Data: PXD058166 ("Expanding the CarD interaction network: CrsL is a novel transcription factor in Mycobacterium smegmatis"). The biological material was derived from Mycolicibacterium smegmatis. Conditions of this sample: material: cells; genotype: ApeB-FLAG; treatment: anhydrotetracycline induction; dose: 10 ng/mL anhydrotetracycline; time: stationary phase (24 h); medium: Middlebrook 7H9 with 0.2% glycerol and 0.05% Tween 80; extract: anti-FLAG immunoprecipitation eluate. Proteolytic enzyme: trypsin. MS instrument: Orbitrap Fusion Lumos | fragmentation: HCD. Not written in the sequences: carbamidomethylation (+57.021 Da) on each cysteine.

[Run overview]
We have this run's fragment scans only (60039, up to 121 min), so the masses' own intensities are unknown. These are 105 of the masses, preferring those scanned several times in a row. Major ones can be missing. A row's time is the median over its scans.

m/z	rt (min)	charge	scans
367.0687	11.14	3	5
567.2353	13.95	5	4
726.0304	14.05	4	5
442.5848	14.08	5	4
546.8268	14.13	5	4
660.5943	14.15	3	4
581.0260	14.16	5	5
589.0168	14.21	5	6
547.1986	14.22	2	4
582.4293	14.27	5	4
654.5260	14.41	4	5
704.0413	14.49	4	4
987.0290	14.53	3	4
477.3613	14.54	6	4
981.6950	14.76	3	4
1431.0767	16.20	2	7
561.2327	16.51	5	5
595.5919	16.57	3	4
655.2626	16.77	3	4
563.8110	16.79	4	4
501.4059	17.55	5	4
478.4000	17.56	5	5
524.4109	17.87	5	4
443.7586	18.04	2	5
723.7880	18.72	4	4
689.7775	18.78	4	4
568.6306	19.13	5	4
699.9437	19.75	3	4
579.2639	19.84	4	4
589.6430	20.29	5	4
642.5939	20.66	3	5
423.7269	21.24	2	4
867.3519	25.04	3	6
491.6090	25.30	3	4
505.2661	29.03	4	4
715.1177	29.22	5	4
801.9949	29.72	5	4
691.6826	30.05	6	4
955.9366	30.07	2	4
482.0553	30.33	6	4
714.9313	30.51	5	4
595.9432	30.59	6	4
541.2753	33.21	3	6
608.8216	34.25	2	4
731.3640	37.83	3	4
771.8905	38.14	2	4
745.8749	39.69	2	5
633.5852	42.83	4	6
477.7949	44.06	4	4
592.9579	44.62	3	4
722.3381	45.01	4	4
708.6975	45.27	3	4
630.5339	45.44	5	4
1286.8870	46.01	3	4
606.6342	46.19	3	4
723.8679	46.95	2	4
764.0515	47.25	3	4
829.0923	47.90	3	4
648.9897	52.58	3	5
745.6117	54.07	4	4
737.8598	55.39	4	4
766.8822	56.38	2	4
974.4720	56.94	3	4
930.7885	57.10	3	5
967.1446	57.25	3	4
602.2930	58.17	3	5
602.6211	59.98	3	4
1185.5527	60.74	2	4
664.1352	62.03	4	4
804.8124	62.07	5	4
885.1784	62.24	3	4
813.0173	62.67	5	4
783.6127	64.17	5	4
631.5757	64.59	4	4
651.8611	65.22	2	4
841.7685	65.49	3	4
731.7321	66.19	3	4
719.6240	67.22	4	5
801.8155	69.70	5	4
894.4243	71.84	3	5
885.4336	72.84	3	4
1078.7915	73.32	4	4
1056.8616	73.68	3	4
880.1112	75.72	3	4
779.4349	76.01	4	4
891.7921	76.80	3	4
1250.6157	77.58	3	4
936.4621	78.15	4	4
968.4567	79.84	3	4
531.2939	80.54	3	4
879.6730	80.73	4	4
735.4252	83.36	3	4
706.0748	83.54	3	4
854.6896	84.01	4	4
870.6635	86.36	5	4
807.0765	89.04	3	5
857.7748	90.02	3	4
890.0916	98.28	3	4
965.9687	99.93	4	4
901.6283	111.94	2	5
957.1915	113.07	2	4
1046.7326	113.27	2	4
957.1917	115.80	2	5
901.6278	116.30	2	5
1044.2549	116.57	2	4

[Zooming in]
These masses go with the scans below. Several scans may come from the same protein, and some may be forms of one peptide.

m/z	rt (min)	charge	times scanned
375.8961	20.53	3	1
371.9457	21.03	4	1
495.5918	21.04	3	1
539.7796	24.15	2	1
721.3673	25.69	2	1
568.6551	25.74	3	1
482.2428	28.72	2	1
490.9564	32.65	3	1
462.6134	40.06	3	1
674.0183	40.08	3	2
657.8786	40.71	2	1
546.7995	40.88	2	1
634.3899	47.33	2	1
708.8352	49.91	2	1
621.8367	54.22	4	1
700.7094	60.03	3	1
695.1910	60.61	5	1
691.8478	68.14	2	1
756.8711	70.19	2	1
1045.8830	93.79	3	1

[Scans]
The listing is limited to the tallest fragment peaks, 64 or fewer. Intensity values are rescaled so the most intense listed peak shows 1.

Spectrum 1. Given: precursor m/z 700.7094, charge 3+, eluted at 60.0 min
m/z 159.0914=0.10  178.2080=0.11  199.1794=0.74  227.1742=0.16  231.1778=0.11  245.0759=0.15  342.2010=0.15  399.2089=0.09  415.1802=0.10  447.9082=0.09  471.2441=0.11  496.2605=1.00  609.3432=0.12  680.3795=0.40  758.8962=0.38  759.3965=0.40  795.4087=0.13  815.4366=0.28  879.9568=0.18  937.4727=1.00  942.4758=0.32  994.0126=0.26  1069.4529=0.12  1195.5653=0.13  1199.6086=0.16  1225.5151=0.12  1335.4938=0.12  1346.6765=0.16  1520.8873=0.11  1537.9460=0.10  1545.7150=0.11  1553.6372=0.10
Call: LLDELGLFEKFDALPHSR [99%]
Source protein: RemO protein (MSMEG_4962, A0R226)
Marked peaks:
m/z 159.0914=0.10 [none]  178.2080=0.11 [none]  199.1794=0.74 [a2+]  227.1742=0.16 [b2+]  231.1778=0.11 [none]  245.0759=0.15 [int(DE)]  342.2010=0.15 [b3+]  399.2089=0.09 [y3+]  415.1802=0.10 [int(DELG)]  447.9082=0.09 [none]  471.2441=0.11 [b4+]  496.2605=1.00 [y4+]  609.3432=0.12 [y5+]  680.3795=0.40 [y6+]  758.8962=0.38 [y13++]  759.3965=0.40 [y13++ iso1]  795.4087=0.13 [y7+]  815.4366=0.28 [y14++]  879.9568=0.18 [y15++]  937.4727=1.00 [y16++]  942.4758=0.32 [y8+]  994.0126=0.26 [y17++]  1069.4529=0.12 [none]  1195.5653=0.13 [none]  1199.6086=0.16 [y10+]  1225.5151=0.12 [none]  1335.4938=0.12 [none]  1346.6765=0.16 [y11+]  1520.8873=0.11 [none]  1537.9460=0.10 [none]  1545.7150=0.11 [none]  1553.6372=0.10 [none]

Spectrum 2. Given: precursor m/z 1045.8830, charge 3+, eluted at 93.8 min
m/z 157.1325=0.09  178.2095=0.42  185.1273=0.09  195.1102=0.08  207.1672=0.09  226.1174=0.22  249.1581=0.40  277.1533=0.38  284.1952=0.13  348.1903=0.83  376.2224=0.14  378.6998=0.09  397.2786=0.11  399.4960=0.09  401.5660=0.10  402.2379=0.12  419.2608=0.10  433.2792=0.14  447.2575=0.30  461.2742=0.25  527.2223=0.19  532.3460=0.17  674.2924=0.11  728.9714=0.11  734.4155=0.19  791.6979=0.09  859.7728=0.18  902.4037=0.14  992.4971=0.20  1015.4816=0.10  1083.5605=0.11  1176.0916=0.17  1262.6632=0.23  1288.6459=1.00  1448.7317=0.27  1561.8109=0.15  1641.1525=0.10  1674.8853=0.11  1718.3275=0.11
Call: YIALVPQWDFLDLLADAAKEEPTFTLR [90%]
Source protein: RemO protein (MSMEG_4962, A0R226)
Marked peaks:
m/z 157.1325=0.09 [int(IA-CO)]  178.2095=0.42 [none]  185.1273=0.09 [int(IA)]  195.1102=0.08 [none]  207.1672=0.09 [none]  226.1174=0.22 [int(PQ)]  249.1581=0.40 [a2+]  277.1533=0.38 [b2+]  284.1952=0.13 [int(ALV)]  348.1903=0.83 [b3+]  376.2224=0.14 [none]  378.6998=0.09 [none]  397.2786=0.11 [int(IALV)]  399.4960=0.09 [none]  401.5660=0.10 [none]  402.2379=0.12 [none]  419.2608=0.10 [none]  433.2792=0.14 [a4+]  447.2575=0.30 [none]  461.2742=0.25 [b4+]  527.2223=0.19 [int(PQWD)]  532.3460=0.17 [none]  674.2924=0.11 [int(PQWDF)]  728.9714=0.11 [none]  734.4155=0.19 [y6+]  791.6979=0.09 [none]  859.7728=0.18 [none]  902.4037=0.14 [none]  992.4971=0.20 [y8+]  1015.4816=0.10 [none]  1083.5605=0.11 [none]  1176.0916=0.17 [y20++]  1262.6632=0.23 [y11+]  1288.6459=1.00 [y22++]  1448.7317=0.27 [y13+]  1561.8109=0.15 [y14+]  1641.1525=0.10 [none]  1674.8853=0.11 [y15+]  1718.3275=0.11 [none]

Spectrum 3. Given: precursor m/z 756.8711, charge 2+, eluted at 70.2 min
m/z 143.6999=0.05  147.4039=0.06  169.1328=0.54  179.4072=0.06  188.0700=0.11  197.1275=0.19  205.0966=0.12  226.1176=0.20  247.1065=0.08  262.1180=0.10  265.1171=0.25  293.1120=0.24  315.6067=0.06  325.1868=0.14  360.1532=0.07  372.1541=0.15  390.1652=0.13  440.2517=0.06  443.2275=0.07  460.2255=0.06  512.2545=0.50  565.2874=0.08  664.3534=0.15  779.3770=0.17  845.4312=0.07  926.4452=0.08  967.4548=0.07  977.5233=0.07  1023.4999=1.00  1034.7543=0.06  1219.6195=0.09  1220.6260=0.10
Call: EYPVPFDVGWFR via the M+1 peak [99%]
Source protein: RemO protein (MSMEG_4962, A0R226)
Marked peaks:
m/z 143.6999=0.05 [none]  147.4039=0.06 [none]  169.1328=0.54 [int(PV-CO)]  179.4072=0.06 [none]  188.0700=0.11 [none]  197.1275=0.19 [int(PV)]  205.0966=0.12 [none]  226.1176=0.20 [none]  247.1065=0.08 [none]  262.1180=0.10 [none]  265.1171=0.25 [a2+]  293.1120=0.24 [b2+]  315.6067=0.06 [none]  325.1868=0.14 [none]  360.1532=0.07 [int(PFD)]  372.1541=0.15 [b3-H2O+]  390.1652=0.13 [b3+]  440.2517=0.06 [none]  443.2275=0.07 [none]  460.2255=0.06 [none]  512.2545=0.50 [y8++]  565.2874=0.08 [y4+]  664.3534=0.15 [y5+]  779.3770=0.17 [y6+]  845.4312=0.07 [none]  926.4452=0.08 [y7+]  967.4548=0.07 [none]  977.5233=0.07 [none]  1023.4999=1.00 [y8+]  1034.7543=0.06 [none]  1219.6195=0.09 [y10+]  1220.6260=0.10 [y10+ iso1]

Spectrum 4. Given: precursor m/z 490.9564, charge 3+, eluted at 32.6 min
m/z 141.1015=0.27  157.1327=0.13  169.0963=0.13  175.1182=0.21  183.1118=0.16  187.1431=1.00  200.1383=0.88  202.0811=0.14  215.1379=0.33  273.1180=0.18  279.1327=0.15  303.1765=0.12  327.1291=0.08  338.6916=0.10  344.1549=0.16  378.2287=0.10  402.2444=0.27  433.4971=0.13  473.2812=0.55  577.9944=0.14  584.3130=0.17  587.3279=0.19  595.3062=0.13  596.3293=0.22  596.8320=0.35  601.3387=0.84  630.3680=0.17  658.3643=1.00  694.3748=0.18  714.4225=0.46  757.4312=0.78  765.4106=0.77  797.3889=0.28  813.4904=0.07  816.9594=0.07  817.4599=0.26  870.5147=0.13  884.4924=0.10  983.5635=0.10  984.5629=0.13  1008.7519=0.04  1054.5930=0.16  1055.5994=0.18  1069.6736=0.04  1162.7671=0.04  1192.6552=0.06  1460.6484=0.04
Call: RYVPAAVIQAVQR [99%]
Source protein: RemO protein (MSMEG_4962, A0R226)
Marked peaks:
m/z 141.1015=0.27 [none]  157.1327=0.13 [none]  169.0963=0.13 [none]  175.1182=0.21 [y1+]  183.1118=0.16 [none]  187.1431=1.00 [none]  200.1383=0.88 [none]  202.0811=0.14 [none]  215.1379=0.33 [none]  273.1180=0.18 [none]  279.1327=0.15 [none]  303.1765=0.12 [y2+]  327.1291=0.08 [none]  338.6916=0.10 [none]  344.1549=0.16 [none]  378.2287=0.10 [none]  402.2444=0.27 [y3+]  433.4971=0.13 [none]  473.2812=0.55 [y4+]  577.9944=0.14 [none]  584.3130=0.17 [y5-NH3+]  587.3279=0.19 [b5+]  595.3062=0.13 [none]  596.3293=0.22 [none]  596.8320=0.35 [none]  601.3387=0.84 [y5+]  630.3680=0.17 [a6+]  658.3643=1.00 [b6+]  694.3748=0.18 [none]  714.4225=0.46 [y6+]  757.4312=0.78 [b7+]  765.4106=0.77 [none]  797.3889=0.28 [none]  813.4904=0.07 [y7+]  816.9594=0.07 [none]  817.4599=0.26 [none]  870.5147=0.13 [b8+]  884.4924=0.10 [none]  983.5635=0.10 [none]  984.5629=0.13 [none]  1008.7519=0.04 [none]  1054.5930=0.16 [none]  1055.5994=0.18 [none]  1069.6736=0.04 [none]  1162.7671=0.04 [none]  1192.6552=0.06 [none]  1460.6484=0.04 [none]

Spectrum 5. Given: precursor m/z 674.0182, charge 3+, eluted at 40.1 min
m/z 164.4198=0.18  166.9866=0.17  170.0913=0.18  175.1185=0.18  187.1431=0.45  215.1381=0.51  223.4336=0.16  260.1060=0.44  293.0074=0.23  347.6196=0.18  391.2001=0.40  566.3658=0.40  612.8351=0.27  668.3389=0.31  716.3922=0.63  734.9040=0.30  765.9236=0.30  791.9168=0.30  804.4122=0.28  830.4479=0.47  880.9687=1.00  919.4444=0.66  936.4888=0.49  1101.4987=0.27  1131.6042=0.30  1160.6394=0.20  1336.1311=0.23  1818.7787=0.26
Call: MQTEVTGLLKDGDTVTGVR [90%]
Source protein: RemO protein (MSMEG_4962, A0R226)
Marked peaks:
m/z 164.4198=0.18 [none]  166.9866=0.17 [none]  170.0913=0.18 [none]  175.1185=0.18 [y1+]  187.1431=0.45 [none]  215.1381=0.51 [none]  223.4336=0.16 [none]  260.1060=0.44 [b2+]  293.0074=0.23 [none]  347.6196=0.18 [none]  391.2001=0.40 [none]  566.3658=0.40 [none]  612.8351=0.27 [none]  668.3389=0.31 [p-NH3+++]  716.3922=0.63 [y14++]  734.9040=0.30 [none]  765.9236=0.30 [y15++]  791.9168=0.30 [none]  804.4122=0.28 [y8+]  830.4479=0.47 [y16++]  880.9687=1.00 [y17++]  919.4444=0.66 [y9+]  936.4888=0.49 [y18-NH3++]  1101.4987=0.27 [none]  1131.6042=0.30 [none]  1160.6394=0.20 [none]  1336.1311=0.23 [none]  1818.7787=0.26 [none]

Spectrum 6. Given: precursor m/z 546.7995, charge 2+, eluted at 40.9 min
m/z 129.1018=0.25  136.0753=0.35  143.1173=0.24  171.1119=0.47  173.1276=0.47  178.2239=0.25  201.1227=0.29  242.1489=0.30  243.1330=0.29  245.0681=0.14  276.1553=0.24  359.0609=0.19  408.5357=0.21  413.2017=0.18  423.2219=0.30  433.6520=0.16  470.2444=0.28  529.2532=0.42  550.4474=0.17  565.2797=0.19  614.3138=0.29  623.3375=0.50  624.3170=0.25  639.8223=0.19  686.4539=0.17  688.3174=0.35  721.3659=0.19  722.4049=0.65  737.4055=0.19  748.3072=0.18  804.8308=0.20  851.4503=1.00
Call: AGIEVTVFEK [99%]
Source protein: RemO protein (MSMEG_4962, A0R226)
Marked peaks:
m/z 129.1018=0.25 [y1-H2O+]  136.0753=0.35 [none]  143.1173=0.24 [none]  171.1119=0.47 [none]  173.1276=0.47 [none]  178.2239=0.25 [none]  201.1227=0.29 [none]  242.1489=0.30 [b3+]  243.1330=0.29 [none]  245.0681=0.14 [none]  276.1553=0.24 [y2+]  359.0609=0.19 [none]  408.5357=0.21 [none]  413.2017=0.18 [none]  423.2219=0.30 [y3+]  433.6520=0.16 [none]  470.2444=0.28 [none]  529.2532=0.42 [none]  550.4474=0.17 [none]  565.2797=0.19 [none]  614.3138=0.29 [none]  623.3375=0.50 [y5+]  624.3170=0.25 [none]  639.8223=0.19 [none]  686.4539=0.17 [none]  688.3174=0.35 [none]  721.3659=0.19 [none]  722.4049=0.65 [y6+]  737.4055=0.19 [none]  748.3072=0.18 [none]  804.8308=0.20 [none]  851.4503=1.00 [y7+]

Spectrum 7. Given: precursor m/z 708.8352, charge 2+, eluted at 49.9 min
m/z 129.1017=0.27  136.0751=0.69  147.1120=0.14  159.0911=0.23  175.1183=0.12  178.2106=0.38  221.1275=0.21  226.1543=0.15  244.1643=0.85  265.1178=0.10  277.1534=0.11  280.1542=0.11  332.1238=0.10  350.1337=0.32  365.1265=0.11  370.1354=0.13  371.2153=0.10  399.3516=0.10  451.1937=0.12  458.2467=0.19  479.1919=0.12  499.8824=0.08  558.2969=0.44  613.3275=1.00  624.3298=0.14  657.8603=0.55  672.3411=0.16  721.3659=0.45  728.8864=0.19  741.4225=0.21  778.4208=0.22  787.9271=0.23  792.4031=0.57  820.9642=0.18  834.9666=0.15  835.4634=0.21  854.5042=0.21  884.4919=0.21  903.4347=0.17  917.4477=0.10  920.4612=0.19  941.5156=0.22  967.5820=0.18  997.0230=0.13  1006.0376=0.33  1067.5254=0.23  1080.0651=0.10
Call: EGYFQAGCFLPK [99%]
Source protein: RemO protein (MSMEG_4962, A0R226)
Marked peaks:
m/z 129.1017=0.27 [y1-H2O+]  136.0751=0.69 [imm(Y)]  147.1120=0.14 [y1+]  159.0911=0.23 [none]  175.1183=0.12 [none]  178.2106=0.38 [none]  221.1275=0.21 [none]  226.1543=0.15 [y2-H2O+]  244.1643=0.85 [y2+]  265.1178=0.10 [none]  277.1534=0.11 [none]  280.1542=0.11 [none]  332.1238=0.10 [b3-H2O+]  350.1337=0.32 [b3+]  365.1265=0.11 [int(GCF)]  370.1354=0.13 [none]  371.2153=0.10 [none]  399.3516=0.10 [none]  451.1937=0.12 [none]  458.2467=0.19 [none]  479.1919=0.12 [b4-H2O+]  499.8824=0.08 [none]  558.2969=0.44 [none]  613.3275=1.00 [none]  624.3298=0.14 [none]  657.8603=0.55 [none]  672.3411=0.16 [none]  721.3659=0.45 [y6+]  728.8864=0.19 [none]  741.4225=0.21 [none]  778.4208=0.22 [none]  787.9271=0.23 [none]  792.4031=0.57 [y7+]  820.9642=0.18 [none]  834.9666=0.15 [none]  835.4634=0.21 [none]  854.5042=0.21 [none]  884.4919=0.21 [none]  903.4347=0.17 [y8-NH3+]  917.4477=0.10 [none]  920.4612=0.19 [y8+]  941.5156=0.22 [none]  967.5820=0.18 [none]  997.0230=0.13 [none]  1006.0376=0.33 [none]  1067.5254=0.23 [y9+]  1080.0651=0.10 [none]

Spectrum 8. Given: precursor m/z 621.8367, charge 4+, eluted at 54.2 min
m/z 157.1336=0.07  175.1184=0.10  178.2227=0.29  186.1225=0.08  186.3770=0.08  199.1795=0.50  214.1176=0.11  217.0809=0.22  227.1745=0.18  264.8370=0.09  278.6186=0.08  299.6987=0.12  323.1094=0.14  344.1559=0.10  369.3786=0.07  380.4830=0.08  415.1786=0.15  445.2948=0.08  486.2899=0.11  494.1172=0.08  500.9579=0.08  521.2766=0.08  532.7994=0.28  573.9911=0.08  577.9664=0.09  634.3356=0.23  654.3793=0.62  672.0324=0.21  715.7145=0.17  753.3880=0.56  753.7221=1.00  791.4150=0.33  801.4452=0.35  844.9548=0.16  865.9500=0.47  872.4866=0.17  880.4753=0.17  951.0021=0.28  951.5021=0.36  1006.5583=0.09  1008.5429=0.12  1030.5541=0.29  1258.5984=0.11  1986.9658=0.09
Against scan 1, the neutral mass is about 384.21 Da heavier. The peaks in common include that scan's b2+. Moved by the same mass, divided by the ion's charge: scan 1's y4+ to 880.48 (y7+ here), y13++ to 951.00 (y16++ here).
Call: LLDELGLFEKFDALPHSRVER [90%]
Source protein: RemO protein (MSMEG_4962, A0R226)
Marked peaks:
m/z 157.1336=0.07 [none]  175.1184=0.10 [y1+]  178.2227=0.29 [none]  186.1225=0.08 [none]  186.3770=0.08 [none]  199.1795=0.50 [a2+]  214.1176=0.11 [none]  217.0809=0.22 [none]  227.1745=0.18 [b2+]  264.8370=0.09 [none]  278.6186=0.08 [none]  299.6987=0.12 [none]  323.1094=0.14 [none]  344.1559=0.10 [none]  369.3786=0.07 [none]  380.4830=0.08 [none]  415.1786=0.15 [int(DELG)]  445.2948=0.08 [none]  486.2899=0.11 [none]  494.1172=0.08 [none]  500.9579=0.08 [none]  521.2766=0.08 [none]  532.7994=0.28 [y9++]  573.9911=0.08 [none]  577.9664=0.09 [none]  634.3356=0.23 [y16+++]  654.3793=0.62 [none]  672.0324=0.21 [y17+++]  715.7145=0.17 [none]  753.3880=0.56 [y19+++]  753.7221=1.00 [y19+++ iso1]  791.4150=0.33 [none]  801.4452=0.35 [none]  844.9548=0.16 [none]  865.9500=0.47 [y14++]  872.4866=0.17 [none]  880.4753=0.17 [y7+]  951.0021=0.28 [y16++]  951.5021=0.36 [y16++ iso1]  1006.5583=0.09 [none]  1008.5429=0.12 [none]  1030.5541=0.29 [none]  1258.5984=0.11 [none]  1986.9658=0.09 [none]

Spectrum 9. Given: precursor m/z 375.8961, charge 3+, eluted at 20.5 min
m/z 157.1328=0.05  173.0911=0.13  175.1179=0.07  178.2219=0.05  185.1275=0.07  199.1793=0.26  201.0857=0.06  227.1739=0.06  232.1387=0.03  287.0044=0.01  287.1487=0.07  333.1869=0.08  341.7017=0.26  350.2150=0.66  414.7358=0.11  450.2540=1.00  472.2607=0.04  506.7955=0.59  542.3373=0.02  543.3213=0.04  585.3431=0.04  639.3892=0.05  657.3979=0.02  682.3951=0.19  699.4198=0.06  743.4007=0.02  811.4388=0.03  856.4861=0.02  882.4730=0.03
Call: ILAEPLRTGR [99%]
Source protein: RemO protein (MSMEG_4962, A0R226)
Marked peaks:
m/z 157.1328=0.05 [int(LA-CO)]  173.0911=0.13 [int(AE-CO)]  175.1179=0.07 [y1+]  178.2219=0.05 [none]  185.1275=0.07 [int(LA)]  199.1793=0.26 [a2+]  201.0857=0.06 [int(AE)]  227.1739=0.06 [b2+]  232.1387=0.03 [y2+]  287.0044=0.01 [none]  287.1487=0.07 [none]  333.1869=0.08 [y3+]  341.7017=0.26 [y6-NH3++]  350.2150=0.66 [y6++]  414.7358=0.11 [y7++]  450.2540=1.00 [y8++]  472.2607=0.04 [y4-NH3+]  506.7955=0.59 [y9++]  542.3373=0.02 [none]  543.3213=0.04 [none]  585.3431=0.04 [y5-NH3+]  639.3892=0.05 [none]  657.3979=0.02 [none]  682.3951=0.19 [y6-NH3+]  699.4198=0.06 [y6+]  743.4007=0.02 [none]  811.4388=0.03 [y7-NH3+]  856.4861=0.02 [none]  882.4730=0.03 [y8-NH3+]

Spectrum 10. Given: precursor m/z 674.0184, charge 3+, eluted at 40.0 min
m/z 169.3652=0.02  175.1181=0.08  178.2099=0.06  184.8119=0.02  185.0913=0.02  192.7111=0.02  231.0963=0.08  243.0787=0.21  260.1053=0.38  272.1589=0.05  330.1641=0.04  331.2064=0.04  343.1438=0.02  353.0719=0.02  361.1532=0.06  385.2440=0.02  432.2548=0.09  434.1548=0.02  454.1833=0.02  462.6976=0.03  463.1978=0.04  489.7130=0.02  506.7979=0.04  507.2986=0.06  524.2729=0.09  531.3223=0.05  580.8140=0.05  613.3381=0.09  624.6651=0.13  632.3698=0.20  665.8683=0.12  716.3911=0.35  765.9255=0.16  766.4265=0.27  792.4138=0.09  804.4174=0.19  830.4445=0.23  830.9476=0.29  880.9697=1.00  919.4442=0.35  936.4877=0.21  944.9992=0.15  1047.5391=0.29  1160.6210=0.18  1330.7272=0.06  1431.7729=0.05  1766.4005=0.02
The same precursor as scan 5 and at about the same time. Shared peaks include that scan's b2+, y1+, y8+, y9+, y14++, y15++, y16++ and y17++.
Call: MQTEVTGLLKDGDTVTGVR [99%]
Source protein: RemO protein (MSMEG_4962, A0R226)
Marked peaks:
m/z 169.3652=0.02 [none]  175.1181=0.08 [y1+]  178.2099=0.06 [none]  184.8119=0.02 [none]  185.0913=0.02 [none]  192.7111=0.02 [none]  231.0963=0.08 [int(TE)]  243.0787=0.21 [b2-NH3+]  260.1053=0.38 [b2+]  272.1589=0.05 [int(TGL)]  330.1641=0.04 [int(TEV)]  331.2064=0.04 [y3+]  343.1438=0.02 [b3-H2O+]  353.0719=0.02 [none]  361.1532=0.06 [b3+]  385.2440=0.02 [int(TGLL)]  432.2548=0.09 [y4+]  434.1548=0.02 [none]  454.1833=0.02 [none]  462.6976=0.03 [none]  463.1978=0.04 [none]  489.7130=0.02 [none]  506.7979=0.04 [none]  507.2986=0.06 [none]  524.2729=0.09 [y10++]  531.3223=0.05 [y5+]  580.8140=0.05 [y11++]  613.3381=0.09 [none]  624.6651=0.13 [none]  632.3698=0.20 [y6+]  665.8683=0.12 [y13++]  716.3911=0.35 [y14++]  765.9255=0.16 [y15++]  766.4265=0.27 [y15++ iso1]  792.4138=0.09 [none]  804.4174=0.19 [y8+]  830.4445=0.23 [y16++]  830.9476=0.29 [y16++ iso1]  880.9697=1.00 [y17++]  919.4442=0.35 [y9+]  936.4877=0.21 [y18-NH3++]  944.9992=0.15 [y18++]  1047.5391=0.29 [y10+]  1160.6210=0.18 [y11+]  1330.7272=0.06 [y13+]  1431.7729=0.05 [y14+]  1766.4005=0.02 [none]

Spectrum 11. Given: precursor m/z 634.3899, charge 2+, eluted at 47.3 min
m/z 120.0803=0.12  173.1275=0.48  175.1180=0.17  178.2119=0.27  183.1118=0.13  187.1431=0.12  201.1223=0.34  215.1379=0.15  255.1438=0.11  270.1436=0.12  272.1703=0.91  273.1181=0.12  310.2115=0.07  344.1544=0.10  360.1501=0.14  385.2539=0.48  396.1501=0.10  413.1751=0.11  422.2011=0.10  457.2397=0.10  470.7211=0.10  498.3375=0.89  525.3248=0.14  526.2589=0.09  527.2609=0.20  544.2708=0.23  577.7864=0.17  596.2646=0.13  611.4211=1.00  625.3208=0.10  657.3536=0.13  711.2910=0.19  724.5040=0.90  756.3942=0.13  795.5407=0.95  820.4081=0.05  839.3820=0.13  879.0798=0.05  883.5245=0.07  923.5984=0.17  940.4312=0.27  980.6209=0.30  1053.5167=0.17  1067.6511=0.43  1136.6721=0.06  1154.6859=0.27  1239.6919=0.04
Call: ISSGQALILIPR [99%]
Source protein: RemO protein (MSMEG_4962, A0R226)
Marked peaks:
m/z 120.0803=0.12 [none]  173.1275=0.48 [a2+]  175.1180=0.17 [y1+]  178.2119=0.27 [none]  183.1118=0.13 [b2-H2O+]  187.1431=0.12 [none]  201.1223=0.34 [b2+]  215.1379=0.15 [none]  255.1438=0.11 [y2-NH3+]  270.1436=0.12 [b3-H2O+]  272.1703=0.91 [y2+]  273.1181=0.12 [int(SGQ)]  310.2115=0.07 [none]  344.1544=0.10 [int(SGQA)]  360.1501=0.14 [int(SSGQ)]  385.2539=0.48 [y3+]  396.1501=0.10 [none]  413.1751=0.11 [none]  422.2011=0.10 [none]  457.2397=0.10 [none]  470.7211=0.10 [none]  498.3375=0.89 [y4+]  525.3248=0.14 [y10-H2O++]  526.2589=0.09 [b6-H2O+]  527.2609=0.20 [none]  544.2708=0.23 [b6+]  577.7864=0.17 [none]  596.2646=0.13 [none]  611.4211=1.00 [y5+]  625.3208=0.10 [none]  657.3536=0.13 [b7+]  711.2910=0.19 [none]  724.5040=0.90 [y6+]  756.3942=0.13 [none]  795.5407=0.95 [y7+]  820.4081=0.05 [none]  839.3820=0.13 [none]  879.0798=0.05 [none]  883.5245=0.07 [b9+]  923.5984=0.17 [y8+]  940.4312=0.27 [none]  980.6209=0.30 [y9+]  1053.5167=0.17 [none]  1067.6511=0.43 [y10+]  1136.6721=0.06 [y11-H2O+]  1154.6859=0.27 [y11+]  1239.6919=0.04 [none]

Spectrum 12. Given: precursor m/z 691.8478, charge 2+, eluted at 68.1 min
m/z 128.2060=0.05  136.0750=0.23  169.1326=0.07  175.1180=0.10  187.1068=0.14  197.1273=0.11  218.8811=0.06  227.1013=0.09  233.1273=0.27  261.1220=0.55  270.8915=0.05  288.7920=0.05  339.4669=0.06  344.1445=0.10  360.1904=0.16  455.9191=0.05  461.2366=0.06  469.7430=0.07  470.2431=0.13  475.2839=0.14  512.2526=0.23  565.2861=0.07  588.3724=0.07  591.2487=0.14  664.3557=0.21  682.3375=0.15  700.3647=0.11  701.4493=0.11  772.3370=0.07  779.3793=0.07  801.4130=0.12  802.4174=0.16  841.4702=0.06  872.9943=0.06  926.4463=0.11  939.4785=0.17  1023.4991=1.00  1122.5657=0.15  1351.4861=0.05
Call: YPVPFDVGWFR [99%]
Source protein: RemO protein (MSMEG_4962, A0R226)
Marked peaks:
m/z 128.2060=0.05 [none]  136.0750=0.23 [imm(Y)]  169.1326=0.07 [int(PV-CO)]  175.1180=0.10 [y1+]  187.1068=0.14 [none]  197.1273=0.11 [int(PV)]  218.8811=0.06 [none]  227.1013=0.09 [none]  233.1273=0.27 [a2+]  261.1220=0.55 [b2+]  270.8915=0.05 [none]  288.7920=0.05 [none]  339.4669=0.06 [none]  344.1445=0.10 [none]  360.1904=0.16 [b3+]  455.9191=0.05 [none]  461.2366=0.06 [none]  469.7430=0.07 [none]  470.2431=0.13 [none]  475.2839=0.14 [none]  512.2526=0.23 [y8++]  565.2861=0.07 [y4+]  588.3724=0.07 [none]  591.2487=0.14 [none]  664.3557=0.21 [y5+]  682.3375=0.15 [none]  700.3647=0.11 [none]  701.4493=0.11 [none]  772.3370=0.07 [none]  779.3793=0.07 [y6+]  801.4130=0.12 [none]  802.4174=0.16 [none]  841.4702=0.06 [none]  872.9943=0.06 [none]  926.4463=0.11 [y7+]  939.4785=0.17 [none]  1023.4991=1.00 [y8+]  1122.5657=0.15 [y9+]  1351.4861=0.05 [none]

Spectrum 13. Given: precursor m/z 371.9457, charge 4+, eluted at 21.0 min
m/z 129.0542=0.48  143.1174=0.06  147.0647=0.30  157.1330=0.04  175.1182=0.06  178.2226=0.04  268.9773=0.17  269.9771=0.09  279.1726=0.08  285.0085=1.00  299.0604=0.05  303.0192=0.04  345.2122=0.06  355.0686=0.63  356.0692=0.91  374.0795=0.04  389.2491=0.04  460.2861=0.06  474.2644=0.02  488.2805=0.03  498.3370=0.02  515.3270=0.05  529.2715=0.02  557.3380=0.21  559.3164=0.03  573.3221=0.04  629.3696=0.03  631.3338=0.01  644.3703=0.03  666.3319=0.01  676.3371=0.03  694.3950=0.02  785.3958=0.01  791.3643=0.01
Call: DFRGDTVHPATLR [90%]
Source protein: RemO protein (MSMEG_4962, A0R226)
Marked peaks:
m/z 129.0542=0.48 [none]  143.1174=0.06 [none]  147.0647=0.30 [none]  157.1330=0.04 [none]  175.1182=0.06 [y1+]  178.2226=0.04 [none]  268.9773=0.17 [none]  269.9771=0.09 [none]  279.1726=0.08 [y5++]  285.0085=1.00 [none]  299.0604=0.05 [none]  303.0192=0.04 [none]  345.2122=0.06 [none]  355.0686=0.63 [none]  356.0692=0.91 [none]  374.0795=0.04 [none]  389.2491=0.04 [y3+]  460.2861=0.06 [y4+]  474.2644=0.02 [none]  488.2805=0.03 [none]  498.3370=0.02 [none]  515.3270=0.05 [none]  529.2715=0.02 [none]  557.3380=0.21 [y5+]  559.3164=0.03 [none]  573.3221=0.04 [none]  629.3696=0.03 [none]  631.3338=0.01 [none]  644.3703=0.03 [none]  666.3319=0.01 [none]  676.3371=0.03 [none]  694.3950=0.02 [y6+]  785.3958=0.01 [none]  791.3643=0.01 [b7+]

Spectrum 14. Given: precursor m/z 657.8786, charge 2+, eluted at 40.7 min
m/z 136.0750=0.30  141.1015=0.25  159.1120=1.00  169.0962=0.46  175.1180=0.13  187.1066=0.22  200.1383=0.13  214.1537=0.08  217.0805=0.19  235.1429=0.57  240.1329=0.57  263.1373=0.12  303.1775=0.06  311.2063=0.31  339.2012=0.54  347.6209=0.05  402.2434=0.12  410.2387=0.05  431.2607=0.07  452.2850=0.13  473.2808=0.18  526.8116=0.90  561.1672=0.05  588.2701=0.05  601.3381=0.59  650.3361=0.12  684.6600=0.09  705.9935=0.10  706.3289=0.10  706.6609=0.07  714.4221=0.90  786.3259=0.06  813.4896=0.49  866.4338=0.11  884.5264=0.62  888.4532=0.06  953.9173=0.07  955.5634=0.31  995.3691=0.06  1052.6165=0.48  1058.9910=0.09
Compared with scan 4, the neutral mass is about 156.10 Da lighter. Shared peaks include scan 4's y1+, y2+, y3+, y4+ and y7+. Moved by the same mass: scan 4's b8+ to 714.42 (b7+ here).
Call: YVPAAVIQAVQR [99%]
Source protein: RemO protein (MSMEG_4962, A0R226)
Marked peaks:
m/z 136.0750=0.30 [imm(Y)]  141.1015=0.25 [int(PA-CO)]  159.1120=1.00 [none]  169.0962=0.46 [int(PA)]  175.1180=0.13 [y1+]  187.1066=0.22 [none]  200.1383=0.13 [none]  214.1537=0.08 [none]  217.0805=0.19 [none]  235.1429=0.57 [a2+]  240.1329=0.57 [int(PAA)]  263.1373=0.12 [b2+]  303.1775=0.06 [y2+]  311.2063=0.31 [none]  339.2012=0.54 [int(VPAA)]  347.6209=0.05 [none]  402.2434=0.12 [y3+]  410.2387=0.05 [none]  431.2607=0.07 [none]  452.2850=0.13 [int(PAAVI)]  473.2808=0.18 [y4+]  526.8116=0.90 [y10++]  561.1672=0.05 [none]  588.2701=0.05 [none]  601.3381=0.59 [none]  650.3361=0.12 [none]  684.6600=0.09 [none]  705.9935=0.10 [none]  706.3289=0.10 [none]  706.6609=0.07 [none]  714.4221=0.90 [b7+]  786.3259=0.06 [none]  813.4896=0.49 [y7+]  866.4338=0.11 [none]  884.5264=0.62 [y8+]  888.4532=0.06 [none]  953.9173=0.07 [none]  955.5634=0.31 [y9+]  995.3691=0.06 [none]  1052.6165=0.48 [y10+]  1058.9910=0.09 [none]

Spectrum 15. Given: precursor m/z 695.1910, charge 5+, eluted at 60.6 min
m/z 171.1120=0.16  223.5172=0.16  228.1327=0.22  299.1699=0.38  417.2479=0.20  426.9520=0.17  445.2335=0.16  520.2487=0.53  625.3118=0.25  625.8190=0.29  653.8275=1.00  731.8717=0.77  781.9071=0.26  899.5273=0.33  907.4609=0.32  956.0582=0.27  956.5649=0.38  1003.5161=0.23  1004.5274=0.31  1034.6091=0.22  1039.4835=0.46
Call: AVGAVLSRFPGLAKVPAYLVGVGPLPEHAPDFAR [90%]
Source protein: RemO protein (MSMEG_4962, A0R226)
Marked peaks:
m/z 171.1120=0.16 [b2+]  223.5172=0.16 [none]  228.1327=0.22 [b3+]  299.1699=0.38 [b4+]  417.2479=0.20 [none]  426.9520=0.17 [none]  445.2335=0.16 [none]  520.2487=0.53 [y9++]  625.3118=0.25 [y11++]  625.8190=0.29 [y11++ iso1]  653.8275=1.00 [y12++]  731.8717=0.77 [y14++]  781.9071=0.26 [none]  899.5273=0.33 [b18++]  907.4609=0.32 [none]  956.0582=0.27 [b19++]  956.5649=0.38 [b19++ iso1]  1003.5161=0.23 [y19++]  1004.5274=0.31 [none]  1034.6091=0.22 [none]  1039.4835=0.46 [y9+]

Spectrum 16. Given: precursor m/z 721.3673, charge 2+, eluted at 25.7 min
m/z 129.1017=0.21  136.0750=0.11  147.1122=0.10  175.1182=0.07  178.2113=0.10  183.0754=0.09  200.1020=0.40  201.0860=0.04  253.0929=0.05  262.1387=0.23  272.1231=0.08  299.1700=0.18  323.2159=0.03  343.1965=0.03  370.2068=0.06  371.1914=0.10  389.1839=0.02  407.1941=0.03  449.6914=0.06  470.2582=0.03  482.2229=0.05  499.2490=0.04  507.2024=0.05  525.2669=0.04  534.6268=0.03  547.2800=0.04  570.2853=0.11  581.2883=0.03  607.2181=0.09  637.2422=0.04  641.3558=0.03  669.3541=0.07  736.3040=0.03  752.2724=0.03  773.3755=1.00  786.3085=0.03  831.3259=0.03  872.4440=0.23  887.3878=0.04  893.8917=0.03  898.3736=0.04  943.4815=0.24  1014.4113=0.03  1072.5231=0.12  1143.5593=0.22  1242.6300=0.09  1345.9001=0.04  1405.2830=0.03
Call: AQVAEAVPEASVDR [99%]
Source protein: RemO protein (MSMEG_4962, A0R226)
Marked peaks:
m/z 129.1017=0.21 [none]  136.0750=0.11 [none]  147.1122=0.10 [none]  175.1182=0.07 [y1+]  178.2113=0.10 [none]  183.0754=0.09 [b2-NH3+]  200.1020=0.40 [b2+]  201.0860=0.04 [int(AE)]  253.0929=0.05 [none]  262.1387=0.23 [none]  272.1231=0.08 [int(AEA)]  299.1700=0.18 [b3+]  323.2159=0.03 [none]  343.1965=0.03 [none]  370.2068=0.06 [b4+]  371.1914=0.10 [int(VAEA)]  389.1839=0.02 [none]  407.1941=0.03 [none]  449.6914=0.06 [none]  470.2582=0.03 [none]  482.2229=0.05 [b5-NH3+]  499.2490=0.04 [b5+]  507.2024=0.05 [none]  525.2669=0.04 [none]  534.6268=0.03 [none]  547.2800=0.04 [y5+]  570.2853=0.11 [b6+]  581.2883=0.03 [none]  607.2181=0.09 [none]  637.2422=0.04 [none]  641.3558=0.03 [a7+]  669.3541=0.07 [b7+]  736.3040=0.03 [none]  752.2724=0.03 [none]  773.3755=1.00 [y7+]  786.3085=0.03 [none]  831.3259=0.03 [none]  872.4440=0.23 [y8+]  887.3878=0.04 [none]  893.8917=0.03 [none]  898.3736=0.04 [none]  943.4815=0.24 [y9+]  1014.4113=0.03 [none]  1072.5231=0.12 [y10+]  1143.5593=0.22 [y11+]  1242.6300=0.09 [y12+]  1345.9001=0.04 [none]  1405.2830=0.03 [none]

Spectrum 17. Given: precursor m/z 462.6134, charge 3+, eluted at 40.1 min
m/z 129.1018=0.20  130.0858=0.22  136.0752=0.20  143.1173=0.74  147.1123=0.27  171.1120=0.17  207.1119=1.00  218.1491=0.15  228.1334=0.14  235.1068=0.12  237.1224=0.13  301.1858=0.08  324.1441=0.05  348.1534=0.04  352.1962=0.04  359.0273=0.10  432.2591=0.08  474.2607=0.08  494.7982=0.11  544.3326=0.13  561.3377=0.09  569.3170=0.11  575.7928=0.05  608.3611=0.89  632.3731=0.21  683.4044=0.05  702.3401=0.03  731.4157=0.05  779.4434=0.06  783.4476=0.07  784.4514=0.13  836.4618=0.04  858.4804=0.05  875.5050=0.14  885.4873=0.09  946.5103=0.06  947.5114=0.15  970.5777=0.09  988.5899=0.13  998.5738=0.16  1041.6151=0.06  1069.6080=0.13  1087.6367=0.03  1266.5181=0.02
Call: AVGAVLSRFPGLAK [99%]
Source protein: RemO protein (MSMEG_4962, A0R226)
Marked peaks:
m/z 129.1018=0.20 [y1-H2O+]  130.0858=0.22 [y1-NH3+]  136.0752=0.20 [none]  143.1173=0.74 [a2+]  147.1123=0.27 [y1+]  171.1120=0.17 [b2+]  207.1119=1.00 [none]  218.1491=0.15 [y2+]  228.1334=0.14 [b3+]  235.1068=0.12 [none]  237.1224=0.13 [none]  301.1858=0.08 [none]  324.1441=0.05 [none]  348.1534=0.04 [none]  352.1962=0.04 [none]  359.0273=0.10 [none]  432.2591=0.08 [none]  474.2607=0.08 [none]  494.7982=0.11 [y9++]  544.3326=0.13 [y10++]  561.3377=0.09 [none]  569.3170=0.11 [none]  575.7928=0.05 [none]  608.3611=0.89 [y12++]  632.3731=0.21 [y6+]  683.4044=0.05 [none]  702.3401=0.03 [none]  731.4157=0.05 [none]  779.4434=0.06 [none]  783.4476=0.07 [none]  784.4514=0.13 [none]  836.4618=0.04 [none]  858.4804=0.05 [y8-NH3+]  875.5050=0.14 [y8+]  885.4873=0.09 [none]  946.5103=0.06 [none]  947.5114=0.15 [none]  970.5777=0.09 [y9-H2O+]  988.5899=0.13 [y9+]  998.5738=0.16 [b10+]  1041.6151=0.06 [none]  1069.6080=0.13 [none]  1087.6367=0.03 [none]  1266.5181=0.02 [none]
Another precursor seems to contribute: SGFAFIGPK/2 at m/z 462.25, with y3+ 301.19, y5+ 561.34, y7+ 779.44, y8+ 836.46

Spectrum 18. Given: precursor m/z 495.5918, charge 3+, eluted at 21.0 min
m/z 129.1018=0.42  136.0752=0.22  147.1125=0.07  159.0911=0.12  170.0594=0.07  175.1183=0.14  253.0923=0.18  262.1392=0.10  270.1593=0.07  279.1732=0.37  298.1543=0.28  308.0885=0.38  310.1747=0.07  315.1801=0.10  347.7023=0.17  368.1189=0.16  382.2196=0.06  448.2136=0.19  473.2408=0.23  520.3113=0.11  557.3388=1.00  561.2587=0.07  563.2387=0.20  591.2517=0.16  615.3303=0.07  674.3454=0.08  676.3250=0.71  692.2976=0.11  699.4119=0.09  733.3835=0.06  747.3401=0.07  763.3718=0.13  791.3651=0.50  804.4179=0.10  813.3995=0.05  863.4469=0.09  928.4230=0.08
Same neutral mass as scan 13, at another charge and at about the same time. Shared peaks include that scan's b7+, y1+, y5+ and y5++.
Call: DFRGDTVHPATLR [90%]
Source protein: RemO protein (MSMEG_4962, A0R226)
Marked peaks:
m/z 129.1018=0.42 [none]  136.0752=0.22 [none]  147.1125=0.07 [none]  159.0911=0.12 [none]  170.0594=0.07 [none]  175.1183=0.14 [y1+]  253.0923=0.18 [none]  262.1392=0.10 [none]  270.1593=0.07 [none]  279.1732=0.37 [y5++]  298.1543=0.28 [none]  308.0885=0.38 [none]  310.1747=0.07 [none]  315.1801=0.10 [none]  347.7023=0.17 [y6++]  368.1189=0.16 [none]  382.2196=0.06 [none]  448.2136=0.19 [none]  473.2408=0.23 [none]  520.3113=0.11 [none]  557.3388=1.00 [y5+]  561.2587=0.07 [none]  563.2387=0.20 [none]  591.2517=0.16 [b5+]  615.3303=0.07 [none]  674.3454=0.08 [none]  676.3250=0.71 [none]  692.2976=0.11 [b6+]  699.4119=0.09 [none]  733.3835=0.06 [none]  747.3401=0.07 [none]  763.3718=0.13 [a7+]  791.3651=0.50 [b7+]  804.4179=0.10 [none]  813.3995=0.05 [none]  863.4469=0.09 [none]  928.4230=0.08 [b8+]

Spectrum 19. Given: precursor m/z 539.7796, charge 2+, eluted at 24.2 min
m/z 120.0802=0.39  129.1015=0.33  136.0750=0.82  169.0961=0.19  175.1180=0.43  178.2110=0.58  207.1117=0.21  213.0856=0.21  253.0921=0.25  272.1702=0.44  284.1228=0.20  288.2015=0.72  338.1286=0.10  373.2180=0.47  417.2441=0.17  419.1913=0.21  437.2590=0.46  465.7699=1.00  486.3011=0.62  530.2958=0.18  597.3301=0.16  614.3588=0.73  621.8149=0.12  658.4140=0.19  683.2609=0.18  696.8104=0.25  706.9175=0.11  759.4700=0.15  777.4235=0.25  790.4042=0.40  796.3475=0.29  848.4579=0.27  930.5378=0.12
Call: ETAYQLTPR [99%]
Source protein: RemO protein (MSMEG_4962, A0R226)
Marked peaks:
m/z 120.0802=0.39 [none]  129.1015=0.33 [none]  136.0750=0.82 [imm(Y)]  169.0961=0.19 [none]  175.1180=0.43 [y1+]  178.2110=0.58 [none]  207.1117=0.21 [none]  213.0856=0.21 [b2-H2O+]  253.0921=0.25 [none]  272.1702=0.44 [y2+]  284.1228=0.20 [b3-H2O+]  288.2015=0.72 [none]  338.1286=0.10 [none]  373.2180=0.47 [y3+]  417.2441=0.17 [none]  419.1913=0.21 [none]  437.2590=0.46 [none]  465.7699=1.00 [none]  486.3011=0.62 [y4+]  530.2958=0.18 [none]  597.3301=0.16 [y5-NH3+]  614.3588=0.73 [y5+]  621.8149=0.12 [none]  658.4140=0.19 [none]  683.2609=0.18 [none]  696.8104=0.25 [none]  706.9175=0.11 [none]  759.4700=0.15 [none]  777.4235=0.25 [y6+]  790.4042=0.40 [none]  796.3475=0.29 [none]  848.4579=0.27 [y7+]  930.5378=0.12 [none]

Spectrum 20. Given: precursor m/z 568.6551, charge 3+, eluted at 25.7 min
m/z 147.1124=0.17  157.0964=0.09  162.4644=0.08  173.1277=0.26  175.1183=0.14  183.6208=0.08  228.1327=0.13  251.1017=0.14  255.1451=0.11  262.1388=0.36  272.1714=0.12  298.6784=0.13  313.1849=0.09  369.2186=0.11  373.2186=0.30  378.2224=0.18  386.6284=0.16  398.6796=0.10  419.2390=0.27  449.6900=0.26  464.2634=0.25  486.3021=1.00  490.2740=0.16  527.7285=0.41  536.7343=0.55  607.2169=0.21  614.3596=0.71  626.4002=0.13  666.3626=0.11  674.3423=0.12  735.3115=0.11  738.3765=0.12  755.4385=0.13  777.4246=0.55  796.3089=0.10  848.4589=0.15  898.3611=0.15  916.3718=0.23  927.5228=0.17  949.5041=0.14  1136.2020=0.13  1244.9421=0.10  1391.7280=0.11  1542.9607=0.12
Against scan 19, the neutral mass is about 625.40 Da heavier. Shared peaks include scan 19's y1+, y2+, y3+, y4+, y5+, y6+ and y7+.
Call: IDRIKETAYQLTPR [99%]
Source protein: RemO protein (MSMEG_4962, A0R226)
Marked peaks:
m/z 147.1124=0.17 [none]  157.0964=0.09 [none]  162.4644=0.08 [none]  173.1277=0.26 [none]  175.1183=0.14 [y1+]  183.6208=0.08 [none]  228.1327=0.13 [none]  251.1017=0.14 [none]  255.1451=0.11 [y2-NH3+]  262.1388=0.36 [none]  272.1714=0.12 [y2+]  298.6784=0.13 [y5-H2O++]  313.1849=0.09 [none]  369.2186=0.11 [b6-H2O++]  373.2186=0.30 [y3+]  378.2224=0.18 [b6++]  386.6284=0.16 [none]  398.6796=0.10 [none]  419.2390=0.27 [none]  449.6900=0.26 [none]  464.2634=0.25 [b8++]  486.3021=1.00 [y4+]  490.2740=0.16 [none]  527.7285=0.41 [none]  536.7343=0.55 [none]  607.2169=0.21 [none]  614.3596=0.71 [y5+]  626.4002=0.13 [b5+]  666.3626=0.11 [b11++]  674.3423=0.12 [none]  735.3115=0.11 [none]  738.3765=0.12 [none]  755.4385=0.13 [b6+]  777.4246=0.55 [y6+]  796.3089=0.10 [none]  848.4589=0.15 [y7+]  898.3611=0.15 [none]  916.3718=0.23 [none]  927.5228=0.17 [b8+]  949.5041=0.14 [y8+]  1136.2020=0.13 [none]  1244.9421=0.10 [none]  1391.7280=0.11 [none]  1542.9607=0.12 [none]

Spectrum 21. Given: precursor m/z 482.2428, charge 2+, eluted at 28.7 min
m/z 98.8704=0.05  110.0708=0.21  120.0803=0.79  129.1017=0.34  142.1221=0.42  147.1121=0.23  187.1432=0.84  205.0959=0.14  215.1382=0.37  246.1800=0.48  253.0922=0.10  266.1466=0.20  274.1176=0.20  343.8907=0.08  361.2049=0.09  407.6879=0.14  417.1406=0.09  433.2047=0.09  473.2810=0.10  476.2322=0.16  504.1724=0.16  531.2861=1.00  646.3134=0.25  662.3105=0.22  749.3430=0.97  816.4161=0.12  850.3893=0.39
Call: LTSWDDVK [99%]
Source protein: RemO protein (MSMEG_4962, A0R226)
Marked peaks:
m/z 98.8704=0.05 [none]  110.0708=0.21 [none]  120.0803=0.79 [none]  129.1017=0.34 [y1-H2O+]  142.1221=0.42 [none]  147.1121=0.23 [y1+]  187.1432=0.84 [a2+]  205.0959=0.14 [none]  215.1382=0.37 [b2+]  246.1800=0.48 [y2+]  253.0922=0.10 [none]  266.1466=0.20 [none]  274.1176=0.20 [int(SW)]  343.8907=0.08 [none]  361.2049=0.09 [y3+]  407.6879=0.14 [none]  417.1406=0.09 [int(WDD)]  433.2047=0.09 [none]  473.2810=0.10 [none]  476.2322=0.16 [y4+]  504.1724=0.16 [int(SWDD)]  531.2861=1.00 [none]  646.3134=0.25 [none]  662.3105=0.22 [y5+]  749.3430=0.97 [y6+]  816.4161=0.12 [none]  850.3893=0.39 [y7+]

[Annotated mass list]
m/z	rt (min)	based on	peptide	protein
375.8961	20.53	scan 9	ILAEPLRTGR	RemO protein (A0R226)
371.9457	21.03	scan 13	DFRGDTVHPATLR	RemO protein (A0R226)
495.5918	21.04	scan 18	DFRGDTVHPATLR	RemO protein (A0R226)
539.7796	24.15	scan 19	ETAYQLTPR	RemO protein (A0R226)
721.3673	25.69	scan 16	AQVAEAVPEASVDR	RemO protein (A0R226)
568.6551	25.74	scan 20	IDRIKETAYQLTPR	RemO protein (A0R226)
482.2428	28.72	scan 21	LTSWDDVK	RemO protein (A0R226)
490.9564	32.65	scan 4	RYVPAAVIQAVQR	RemO protein (A0R226)
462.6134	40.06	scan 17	AVGAVLSRFPGLAK	RemO protein (A0R226)
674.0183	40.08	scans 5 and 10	MQTEVTGLLKDGDTVTGVR	RemO protein (A0R226)
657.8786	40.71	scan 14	YVPAAVIQAVQR	RemO protein (A0R226)
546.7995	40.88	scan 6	AGIEVTVFEK	RemO protein (A0R226)
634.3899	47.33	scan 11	ISSGQALILIPR	RemO protein (A0R226)
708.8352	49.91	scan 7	EGYFQAGCFLPK	RemO protein (A0R226)
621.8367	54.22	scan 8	LLDELGLFEKFDALPHSRVER	RemO protein (A0R226)
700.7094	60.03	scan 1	LLDELGLFEKFDALPHSR	RemO protein (A0R226)
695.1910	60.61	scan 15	AVGAVLSRFPGLAKVPAYLVGVGPLPEHAPDFAR	RemO protein (A0R226)
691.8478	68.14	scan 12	YPVPFDVGWFR	RemO protein (A0R226)
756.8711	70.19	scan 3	EYPVPFDVGWFR via the M+1 peak	RemO protein (A0R226)
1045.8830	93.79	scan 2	YIALVPQWDFLDLLADAAKEEPTFTLR	RemO protein (A0R226)

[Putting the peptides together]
- Scans 1, 2, 3, 4, 5, 6, 7, 8, 9, 10, 11, 12, 13, 14, 15, 16, 17, 18, 19, 20 and 21: 19 peptides of RemO protein (MSMEG_4962, A0R226). These scans cover residues 26-35, 42-75, 99-144, 179-228, 244-265, 313-322, 335-347 and 372-405 of its 408 residues.